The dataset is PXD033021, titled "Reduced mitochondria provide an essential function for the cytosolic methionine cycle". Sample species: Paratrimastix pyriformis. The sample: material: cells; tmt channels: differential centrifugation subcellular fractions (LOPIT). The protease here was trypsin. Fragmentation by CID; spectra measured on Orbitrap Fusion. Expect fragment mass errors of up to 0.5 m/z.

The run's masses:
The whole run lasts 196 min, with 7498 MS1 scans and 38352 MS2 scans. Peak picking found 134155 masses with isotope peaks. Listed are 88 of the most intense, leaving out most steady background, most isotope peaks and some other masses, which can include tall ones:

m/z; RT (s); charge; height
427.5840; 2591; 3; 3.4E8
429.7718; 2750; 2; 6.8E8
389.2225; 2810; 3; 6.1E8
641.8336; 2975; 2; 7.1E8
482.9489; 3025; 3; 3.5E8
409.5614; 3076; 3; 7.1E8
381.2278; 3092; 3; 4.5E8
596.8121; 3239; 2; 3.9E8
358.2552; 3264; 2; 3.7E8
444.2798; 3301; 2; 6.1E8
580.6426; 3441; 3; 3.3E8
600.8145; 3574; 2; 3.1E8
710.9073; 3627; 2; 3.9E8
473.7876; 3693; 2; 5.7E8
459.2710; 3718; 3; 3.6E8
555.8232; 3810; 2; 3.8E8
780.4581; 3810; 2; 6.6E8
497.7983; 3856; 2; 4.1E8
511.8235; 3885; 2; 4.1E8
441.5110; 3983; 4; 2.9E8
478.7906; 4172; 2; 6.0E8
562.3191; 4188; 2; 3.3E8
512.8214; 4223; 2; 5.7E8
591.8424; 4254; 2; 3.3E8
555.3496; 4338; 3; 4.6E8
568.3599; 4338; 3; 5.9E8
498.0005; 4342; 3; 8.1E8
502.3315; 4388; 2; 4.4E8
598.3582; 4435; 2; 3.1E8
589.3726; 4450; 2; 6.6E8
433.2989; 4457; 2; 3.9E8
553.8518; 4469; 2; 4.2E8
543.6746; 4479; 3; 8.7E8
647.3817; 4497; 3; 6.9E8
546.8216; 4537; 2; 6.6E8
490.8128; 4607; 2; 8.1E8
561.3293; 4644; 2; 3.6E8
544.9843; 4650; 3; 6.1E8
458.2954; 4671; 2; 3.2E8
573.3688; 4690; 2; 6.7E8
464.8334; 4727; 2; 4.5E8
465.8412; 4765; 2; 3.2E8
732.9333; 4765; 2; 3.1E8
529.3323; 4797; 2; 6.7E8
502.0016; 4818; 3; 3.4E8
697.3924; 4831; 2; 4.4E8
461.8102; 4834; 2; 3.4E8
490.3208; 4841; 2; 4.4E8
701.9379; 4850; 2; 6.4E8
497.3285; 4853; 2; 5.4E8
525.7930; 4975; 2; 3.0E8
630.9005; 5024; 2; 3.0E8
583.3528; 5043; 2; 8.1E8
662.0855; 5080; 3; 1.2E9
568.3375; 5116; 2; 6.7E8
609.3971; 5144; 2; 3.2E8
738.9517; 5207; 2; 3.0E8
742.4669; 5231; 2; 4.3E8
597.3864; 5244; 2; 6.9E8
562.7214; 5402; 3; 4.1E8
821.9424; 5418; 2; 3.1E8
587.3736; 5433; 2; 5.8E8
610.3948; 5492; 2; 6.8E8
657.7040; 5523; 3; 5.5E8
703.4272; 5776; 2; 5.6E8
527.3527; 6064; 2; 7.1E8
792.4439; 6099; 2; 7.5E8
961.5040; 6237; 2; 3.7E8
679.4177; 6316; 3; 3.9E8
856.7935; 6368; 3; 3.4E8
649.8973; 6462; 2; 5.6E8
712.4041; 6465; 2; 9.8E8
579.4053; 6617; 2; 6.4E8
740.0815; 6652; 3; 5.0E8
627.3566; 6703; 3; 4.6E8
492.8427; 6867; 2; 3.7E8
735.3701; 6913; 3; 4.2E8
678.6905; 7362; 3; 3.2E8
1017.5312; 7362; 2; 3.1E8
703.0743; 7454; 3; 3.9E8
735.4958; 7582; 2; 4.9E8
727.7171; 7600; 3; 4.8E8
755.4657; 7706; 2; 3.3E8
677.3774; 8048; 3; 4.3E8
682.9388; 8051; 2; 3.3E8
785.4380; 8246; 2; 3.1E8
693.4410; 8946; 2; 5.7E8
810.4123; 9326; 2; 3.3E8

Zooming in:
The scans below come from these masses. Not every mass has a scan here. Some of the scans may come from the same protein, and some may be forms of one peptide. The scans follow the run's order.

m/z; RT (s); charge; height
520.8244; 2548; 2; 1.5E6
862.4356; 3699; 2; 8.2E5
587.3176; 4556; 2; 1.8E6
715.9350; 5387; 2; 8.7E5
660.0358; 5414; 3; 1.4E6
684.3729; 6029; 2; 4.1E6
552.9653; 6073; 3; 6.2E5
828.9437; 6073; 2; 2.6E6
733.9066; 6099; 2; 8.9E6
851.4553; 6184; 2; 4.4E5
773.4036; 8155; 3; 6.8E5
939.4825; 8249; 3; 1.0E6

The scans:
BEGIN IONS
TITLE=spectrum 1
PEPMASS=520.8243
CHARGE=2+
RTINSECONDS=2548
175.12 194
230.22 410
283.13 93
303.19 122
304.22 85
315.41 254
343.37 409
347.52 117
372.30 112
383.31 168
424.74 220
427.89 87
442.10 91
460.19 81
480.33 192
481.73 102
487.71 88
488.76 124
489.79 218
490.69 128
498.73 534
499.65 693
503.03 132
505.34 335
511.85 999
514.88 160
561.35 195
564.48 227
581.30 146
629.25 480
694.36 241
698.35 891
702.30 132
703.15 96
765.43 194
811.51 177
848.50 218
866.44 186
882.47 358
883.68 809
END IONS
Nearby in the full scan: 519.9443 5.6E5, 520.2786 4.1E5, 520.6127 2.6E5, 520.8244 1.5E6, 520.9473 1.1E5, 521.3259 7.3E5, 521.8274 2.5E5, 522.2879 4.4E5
Matched peaks: {"175.12": "y1 +R", "460.19": "y4 +IAT", "561.35": "y5 +T", "698.35": "y6 +H", "343.37": "b1 +[TMT6plex]-I", "480.33": "b2 +H", "581.30": "b3 +T", "694.36": "b4 +I", "765.43": "b5 +A", "383.31": "b5^2", "866.44": "b6 +T", "848.50": "b6-18", "511.85": "precursor-18^2"}
Likeliest peptide: [TMT6plex]-IHTIATR
Match probability: 90%
Lower-ranked matches: none
Source protein: formate--tetrahydrofolate ligase (PAPYR_5119, A0ABQ8ULD5)

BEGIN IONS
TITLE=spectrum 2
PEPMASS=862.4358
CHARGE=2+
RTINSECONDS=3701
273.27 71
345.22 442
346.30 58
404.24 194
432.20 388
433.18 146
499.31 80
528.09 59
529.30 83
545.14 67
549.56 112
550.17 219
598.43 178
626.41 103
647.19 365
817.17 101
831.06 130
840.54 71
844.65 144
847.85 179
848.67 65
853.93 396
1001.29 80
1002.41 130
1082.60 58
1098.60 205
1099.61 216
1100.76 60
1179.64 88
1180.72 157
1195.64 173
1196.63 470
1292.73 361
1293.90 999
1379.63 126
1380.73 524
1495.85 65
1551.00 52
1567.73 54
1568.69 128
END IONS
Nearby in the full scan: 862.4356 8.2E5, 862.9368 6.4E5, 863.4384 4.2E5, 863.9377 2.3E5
Matched peaks: {"545.14": "y4", "1098.60": "y10", "550.17": "y10^2", "1195.64": "y11 +P", "1292.73": "y12 +P", "647.19": "y12^2", "1379.63": "y13 +S", "345.22": "b1 +[TMT6plex]-D", "432.20": "b2 +S", "529.30": "b3 +P", "626.41": "b4 +P", "1179.64": "b10", "404.24": "a2", "598.43": "a4 or y11^2", "853.93": "precursor-18^2", "433.18": "b2 iso1"}
Likeliest peptide: [TMT6plex]-DSPPPPGSTNPC[Carbamidomethyl]LR
Match probability: 99%
Lower-ranked matches: none
Source protein: Uncharacterized protein (PAPYR_7806, A0ABQ8UC66)

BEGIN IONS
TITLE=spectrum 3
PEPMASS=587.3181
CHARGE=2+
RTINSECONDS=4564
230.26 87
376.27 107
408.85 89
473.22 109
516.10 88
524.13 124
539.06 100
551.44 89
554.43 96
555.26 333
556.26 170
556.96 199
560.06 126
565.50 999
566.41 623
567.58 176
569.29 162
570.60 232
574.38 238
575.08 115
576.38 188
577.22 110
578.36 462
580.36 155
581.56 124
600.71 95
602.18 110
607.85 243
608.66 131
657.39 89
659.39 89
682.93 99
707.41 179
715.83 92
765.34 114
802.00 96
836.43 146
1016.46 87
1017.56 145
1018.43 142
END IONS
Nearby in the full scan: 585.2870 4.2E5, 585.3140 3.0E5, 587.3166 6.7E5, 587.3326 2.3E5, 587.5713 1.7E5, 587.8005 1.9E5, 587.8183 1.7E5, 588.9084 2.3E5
Matched peaks: {"408.85": "y6^2", "602.18": "b3 +[TMT6plex]-QML", "765.34": "b4 +Y", "836.43": "b5 +A", "555.26": "y4-17", "574.38": "a3", "578.36": "precursor-18^2"}
Likeliest peptide: [TMT6plex]-QMLYAYR
Match probability: 25%
Lower-ranked matches: none
Source protein: Ubiquitin carboxyl-terminal hydrolase 47 (PAPYR_2360, A0ABQ8UT95), if the peptide is right

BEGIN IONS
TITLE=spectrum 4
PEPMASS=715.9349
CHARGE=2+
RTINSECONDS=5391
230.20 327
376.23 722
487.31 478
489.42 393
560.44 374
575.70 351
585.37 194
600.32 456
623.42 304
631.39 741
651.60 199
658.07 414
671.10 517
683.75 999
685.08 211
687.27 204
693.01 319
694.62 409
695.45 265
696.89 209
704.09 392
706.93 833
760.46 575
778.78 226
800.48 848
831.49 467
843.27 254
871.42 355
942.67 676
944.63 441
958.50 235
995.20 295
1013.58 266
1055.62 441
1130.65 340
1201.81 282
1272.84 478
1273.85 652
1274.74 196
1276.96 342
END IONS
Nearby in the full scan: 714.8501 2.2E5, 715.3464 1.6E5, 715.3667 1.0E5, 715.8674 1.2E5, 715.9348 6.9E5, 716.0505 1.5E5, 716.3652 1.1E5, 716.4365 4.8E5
Matched peaks: {"376.23": "y1 +K[TMT6plex]", "560.44": "y3 +LA", "631.39": "y4 +A", "760.46": "y5 +Q[Deamidated]", "831.49": "y6 +A", "944.63": "y7 +L", "487.31": "b2 +[TMT6plex]-QE", "600.32": "b3 +L", "800.48": "b5 +AQ[Deamidated]", "871.42": "b6 +A", "1055.62": "b8 +LA", "706.93": "precursor-18^2"}
Likeliest peptide: [TMT6plex]-QELAQ[Deamidated]ALAK[TMT6plex]
Match probability: 90%
Lower-ranked matches: [TMT6plex]-QELAQ[Deamidated]AALK[TMT6plex] - 5%
Source protein: Uncharacterized protein (PAPYR_7806, A0ABQ8UC66)

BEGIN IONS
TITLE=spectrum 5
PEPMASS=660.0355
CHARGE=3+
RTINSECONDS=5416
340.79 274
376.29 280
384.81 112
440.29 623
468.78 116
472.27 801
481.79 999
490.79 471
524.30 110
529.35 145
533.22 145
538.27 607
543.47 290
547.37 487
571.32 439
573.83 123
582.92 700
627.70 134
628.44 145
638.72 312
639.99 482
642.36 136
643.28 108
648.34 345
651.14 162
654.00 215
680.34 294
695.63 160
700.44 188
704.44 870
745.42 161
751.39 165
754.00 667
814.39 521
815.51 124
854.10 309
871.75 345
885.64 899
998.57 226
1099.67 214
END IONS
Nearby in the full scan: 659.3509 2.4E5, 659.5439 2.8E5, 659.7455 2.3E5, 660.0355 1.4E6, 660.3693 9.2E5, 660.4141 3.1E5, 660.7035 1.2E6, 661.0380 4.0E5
Matched peaks: {"571.32": "y5", "700.44": "y6 +E", "814.39": "y7 +N", "998.57": "y9 +LA", "1099.67": "y10 +T", "543.47": "b3 +[TMT6plex]-ELA", "680.34": "b4 +H", "340.79": "b4^2", "751.39": "b5 +A", "376.29": "b5^2", "440.29": "b6^2 +Q", "547.37": "b8^2 +TL", "582.92": "b9^2 +A", "639.99": "b10^2 +N", "704.44": "b11^2 +E", "538.27": "b8-18^2", "573.83": "b9-18^2", "472.27": "y4 or b2", "754.00": "y14^2 or b12^2", "654.00": "precursor-18^3", "815.51": "y7 iso1"}
Likeliest peptide: [TMT6plex]-ELAHAQTLANEVPSLR
Match probability: 99%
Lower-ranked matches: none
Source protein: Uncharacterized protein (PAPYR_7806, A0ABQ8UC66)

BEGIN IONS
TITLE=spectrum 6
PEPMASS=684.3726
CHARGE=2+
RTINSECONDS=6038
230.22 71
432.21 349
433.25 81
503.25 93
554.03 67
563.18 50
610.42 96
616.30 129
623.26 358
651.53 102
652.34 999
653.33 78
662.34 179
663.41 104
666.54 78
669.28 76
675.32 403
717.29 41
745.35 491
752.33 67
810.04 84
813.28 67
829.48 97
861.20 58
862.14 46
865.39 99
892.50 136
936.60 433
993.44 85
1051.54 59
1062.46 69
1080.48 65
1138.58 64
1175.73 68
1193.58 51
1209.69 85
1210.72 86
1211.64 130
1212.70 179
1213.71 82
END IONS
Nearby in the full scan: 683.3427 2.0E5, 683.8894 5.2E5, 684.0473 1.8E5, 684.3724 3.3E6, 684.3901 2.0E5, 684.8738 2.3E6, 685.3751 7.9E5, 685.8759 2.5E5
Matched peaks: {"623.26": "y5", "752.33": "y6 +E", "865.39": "y7 +L", "936.60": "y8 +A", "1051.54": "y9 +D", "432.21": "b2 +[TMT6plex]-SD", "503.25": "b3 +A", "616.30": "b4 +L", "745.35": "b5 +E", "892.50": "b6 +F", "993.44": "b7 +T", "1080.48": "b8 +S", "1193.58": "b9 +L", "1062.46": "b8-18", "1175.73": "b9-18", "717.29": "a5", "675.32": "precursor-18^2"}
Likeliest peptide: [TMT6plex]-SDALEFTSLR
Match probability: 99%
Lower-ranked matches: none
Source protein: Uncharacterized protein (PAPYR_7806, A0ABQ8UC66)

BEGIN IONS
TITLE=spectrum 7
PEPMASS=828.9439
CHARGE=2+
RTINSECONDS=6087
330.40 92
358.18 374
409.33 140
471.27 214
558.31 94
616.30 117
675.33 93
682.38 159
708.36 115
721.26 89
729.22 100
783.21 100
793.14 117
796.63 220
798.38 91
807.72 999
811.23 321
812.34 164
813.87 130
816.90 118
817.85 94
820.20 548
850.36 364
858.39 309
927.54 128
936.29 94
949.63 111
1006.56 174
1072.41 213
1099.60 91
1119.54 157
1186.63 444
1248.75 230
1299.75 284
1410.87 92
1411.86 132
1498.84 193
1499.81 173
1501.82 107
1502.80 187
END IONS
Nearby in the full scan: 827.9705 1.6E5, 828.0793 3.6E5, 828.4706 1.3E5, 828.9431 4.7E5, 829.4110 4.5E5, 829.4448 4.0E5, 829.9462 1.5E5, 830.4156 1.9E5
Matched peaks: {"409.33": "y3 +YAR", "708.36": "y6 +GLE", "807.72": "y7 +V", "936.29": "y8 +E", "1099.60": "y9 +Y", "1186.63": "y10 +S", "1299.75": "y11 +I", "358.18": "b1 +[TMT6plex]-Q", "471.27": "b2 +I", "558.31": "b3 +S", "721.26": "b4 +Y", "850.36": "b5 +E", "949.63": "b6 +V", "1006.56": "b7 +G", "1119.54": "b8 +L", "1248.75": "b9 +E", "1411.86": "b10 +Y", "330.40": "a1", "820.20": "precursor-18^2"}
Likeliest peptide: [TMT6plex]-QISYEVGLEYAR
Match probability: 99%
Lower-ranked matches: none
Source protein: Ras small GTPase (PAPYR_6412, A0ABQ8UJA1)

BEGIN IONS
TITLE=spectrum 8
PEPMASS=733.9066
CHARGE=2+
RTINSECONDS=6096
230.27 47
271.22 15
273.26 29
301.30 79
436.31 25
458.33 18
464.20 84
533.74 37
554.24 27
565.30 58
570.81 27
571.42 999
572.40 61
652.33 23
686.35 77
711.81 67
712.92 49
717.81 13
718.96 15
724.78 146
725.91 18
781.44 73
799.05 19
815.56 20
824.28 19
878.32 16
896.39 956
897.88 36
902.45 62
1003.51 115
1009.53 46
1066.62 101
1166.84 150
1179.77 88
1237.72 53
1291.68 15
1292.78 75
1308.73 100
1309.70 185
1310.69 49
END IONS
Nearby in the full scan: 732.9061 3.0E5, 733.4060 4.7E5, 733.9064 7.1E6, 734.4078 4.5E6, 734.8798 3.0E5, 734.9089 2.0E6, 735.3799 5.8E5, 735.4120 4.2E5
Matched peaks: {"458.33": "y4", "571.42": "y5 +L", "686.35": "y6 +D", "902.45": "y8 +SE", "1003.51": "y9 +T", "1166.84": "y10 +Y", "301.30": "b1 +[TMT6plex]-A", "464.20": "b2 +Y", "565.30": "b3 +T", "652.33": "b4 +S", "781.44": "b5 +E", "896.39": "b6 +D", "1009.53": "b7 +L", "1066.62": "b8 +G", "1179.77": "b9 +L", "1292.78": "b10 +L", "554.24": "y5-17", "273.26": "a1", "436.31": "a2", "724.78": "precursor-18^2", "572.40": "y5 iso1"}
Likeliest peptide: [TMT6plex]-AYTSEDLGLLR
Match probability: 99%
Lower-ranked matches: none
Source protein: formate--tetrahydrofolate ligase (PAPYR_5119, A0ABQ8ULD5)

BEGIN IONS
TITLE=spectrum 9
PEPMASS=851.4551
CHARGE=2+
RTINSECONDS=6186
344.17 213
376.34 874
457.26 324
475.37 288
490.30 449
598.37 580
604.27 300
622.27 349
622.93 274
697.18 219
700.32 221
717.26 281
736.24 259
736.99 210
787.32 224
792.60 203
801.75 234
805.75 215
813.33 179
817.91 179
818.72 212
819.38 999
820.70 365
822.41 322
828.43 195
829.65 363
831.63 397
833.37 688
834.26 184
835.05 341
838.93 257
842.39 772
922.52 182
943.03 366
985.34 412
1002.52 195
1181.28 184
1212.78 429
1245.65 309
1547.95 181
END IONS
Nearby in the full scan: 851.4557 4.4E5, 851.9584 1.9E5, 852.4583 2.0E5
Matched peaks: {"376.34": "y1 +K[TMT6plex]", "490.30": "y2 +N", "822.41": "y5 +GC[Carbamidomethyl]D", "985.34": "y6 +Y", "1245.65": "y8 +FI", "344.17": "b1 +[TMT6plex]-N", "457.26": "b2 +I", "604.27": "b3 +F", "717.26": "b4 +I", "1212.78": "b8", "700.32": "b4-17", "842.39": "precursor-18^2"}
Likeliest peptide: [TMT6plex]-NIFIYGC[Carbamidomethyl]DNK[TMT6plex]
Match probability: 99%
Lower-ranked matches: none
Source protein: Cytosolic carboxypeptidase Nna1 (PAPYR_5570, A0ABQ8UJM6)

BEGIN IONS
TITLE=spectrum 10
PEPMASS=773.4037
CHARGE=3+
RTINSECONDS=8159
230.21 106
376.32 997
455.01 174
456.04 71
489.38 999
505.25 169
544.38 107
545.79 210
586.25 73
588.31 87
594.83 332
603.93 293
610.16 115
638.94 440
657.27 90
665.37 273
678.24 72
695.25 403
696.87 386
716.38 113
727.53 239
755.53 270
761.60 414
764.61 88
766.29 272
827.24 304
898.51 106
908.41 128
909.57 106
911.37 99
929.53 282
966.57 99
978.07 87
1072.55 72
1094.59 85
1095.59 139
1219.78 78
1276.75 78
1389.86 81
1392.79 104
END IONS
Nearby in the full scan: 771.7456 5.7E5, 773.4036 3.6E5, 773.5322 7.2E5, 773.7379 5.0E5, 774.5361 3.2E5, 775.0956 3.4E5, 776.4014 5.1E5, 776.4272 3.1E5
Matched peaks: {"376.32": "y1 +K[TMT6plex]", "505.25": "y2 +E", "665.37": "y3 +C[Carbamidomethyl]", "766.29": "y4 +T", "929.53": "y5 +Y", "489.38": "b6^2", "545.79": "b7^2 +L", "1219.78": "b8 +E", "610.16": "b8^2", "1276.75": "b9 +G", "638.94": "b9^2", "1389.86": "b10 +I", "695.25": "b10^2", "827.24": "b12^2 +YT", "911.37": "y5-18", "1072.55": "b7-18", "898.51": "b13-18^2"}
Likeliest peptide: [TMT6plex]-FTEQELLEGIYTC[Carbamidomethyl]EK[TMT6plex]
Match probability: 99%
Lower-ranked matches: none
Source protein: Ubiquitin carboxyl-terminal hydrolase 47 (PAPYR_2360, A0ABQ8UT95)

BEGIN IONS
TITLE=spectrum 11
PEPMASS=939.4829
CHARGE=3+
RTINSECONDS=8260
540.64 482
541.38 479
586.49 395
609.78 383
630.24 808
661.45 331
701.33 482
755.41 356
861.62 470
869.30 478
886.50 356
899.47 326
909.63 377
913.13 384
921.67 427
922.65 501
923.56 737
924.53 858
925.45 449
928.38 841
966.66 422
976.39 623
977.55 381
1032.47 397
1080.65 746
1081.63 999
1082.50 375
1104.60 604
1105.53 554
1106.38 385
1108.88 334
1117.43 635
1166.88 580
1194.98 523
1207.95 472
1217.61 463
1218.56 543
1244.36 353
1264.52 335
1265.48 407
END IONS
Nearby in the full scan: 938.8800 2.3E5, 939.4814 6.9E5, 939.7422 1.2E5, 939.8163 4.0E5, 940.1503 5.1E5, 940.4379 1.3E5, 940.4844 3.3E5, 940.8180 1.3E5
Matched peaks: {"755.41": "y7", "886.50": "y8 +M", "1080.65": "y10 +HG", "661.45": "y12^2 +QL", "630.24": "b4", "701.33": "b5 +A", "976.39": "b7 +C[Carbamidomethyl]D", "1104.60": "b8 +Q", "1217.61": "b9 +I", "869.30": "b13^2", "977.55": "b7 iso1"}
Likeliest peptide: [TMT6plex]-TVAEAC[Carbamidomethyl]DQIYDQLHGMGIVTLPR
Match probability: 90%
Lower-ranked matches: none
Source protein: Ubiquitin carboxyl-terminal hydrolase 47 (PAPYR_2360, A0ABQ8UT95)

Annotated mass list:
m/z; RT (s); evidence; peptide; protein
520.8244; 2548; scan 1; [TMT6plex]-IHTIATR; formate--tetrahydrofolate ligase (A0ABQ8ULD5)
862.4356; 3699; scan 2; [TMT6plex]-DSPPPPGSTNPC[Carbamidomethyl]LR; Uncharacterized protein (A0ABQ8UC66)
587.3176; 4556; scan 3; [TMT6plex]-QMLYAYR (only a guess); Ubiquitin carboxyl-terminal hydrolase 47 (A0ABQ8UT95), if the peptide is right
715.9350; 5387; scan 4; [TMT6plex]-QELAQ[Deamidated]ALAK[TMT6plex]; Uncharacterized protein (A0ABQ8UC66)
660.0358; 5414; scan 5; [TMT6plex]-ELAHAQTLANEVPSLR; Uncharacterized protein (A0ABQ8UC66)
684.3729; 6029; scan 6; [TMT6plex]-SDALEFTSLR; Uncharacterized protein (A0ABQ8UC66)
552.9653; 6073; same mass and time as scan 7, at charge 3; [TMT6plex]-QISYEVGLEYAR; Ras small GTPase (A0ABQ8UJA1)
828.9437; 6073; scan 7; [TMT6plex]-QISYEVGLEYAR; Ras small GTPase (A0ABQ8UJA1)
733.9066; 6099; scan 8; [TMT6plex]-AYTSEDLGLLR; formate--tetrahydrofolate ligase (A0ABQ8ULD5)
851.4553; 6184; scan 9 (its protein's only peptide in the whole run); [TMT6plex]-NIFIYGC[Carbamidomethyl]DNK[TMT6plex]; Cytosolic carboxypeptidase Nna1 (A0ABQ8UJM6) (rests on one peptide)
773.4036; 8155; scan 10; [TMT6plex]-FTEQELLEGIYTC[Carbamidomethyl]EK[TMT6plex]; Ubiquitin carboxyl-terminal hydrolase 47 (A0ABQ8UT95)
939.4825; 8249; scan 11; [TMT6plex]-TVAEAC[Carbamidomethyl]DQIYDQLHGMGIVTLPR; Ubiquitin carboxyl-terminal hydrolase 47 (A0ABQ8UT95)

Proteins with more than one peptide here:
- Scans 1 and 8: 2 peptides of formate--tetrahydrofolate ligase (PAPYR_5119, A0ABQ8ULD5). These scans cover residues 471-481 and 575-581 of its 684 residues.
- Scans 2, 4, 5 and 6: 4 peptides of Uncharacterized protein (PAPYR_7806, A0ABQ8UC66). These scans cover residues 52-65, 261-276, 302-310 and 313-322 of its 542 residues.
- Scans 10 and 11: 2 peptides of Ubiquitin carboxyl-terminal hydrolase 47 (PAPYR_2360, A0ABQ8UT95). These scans cover residues 510-524 and 803-825 of its 2256 residues. Scan 3 may belong here too.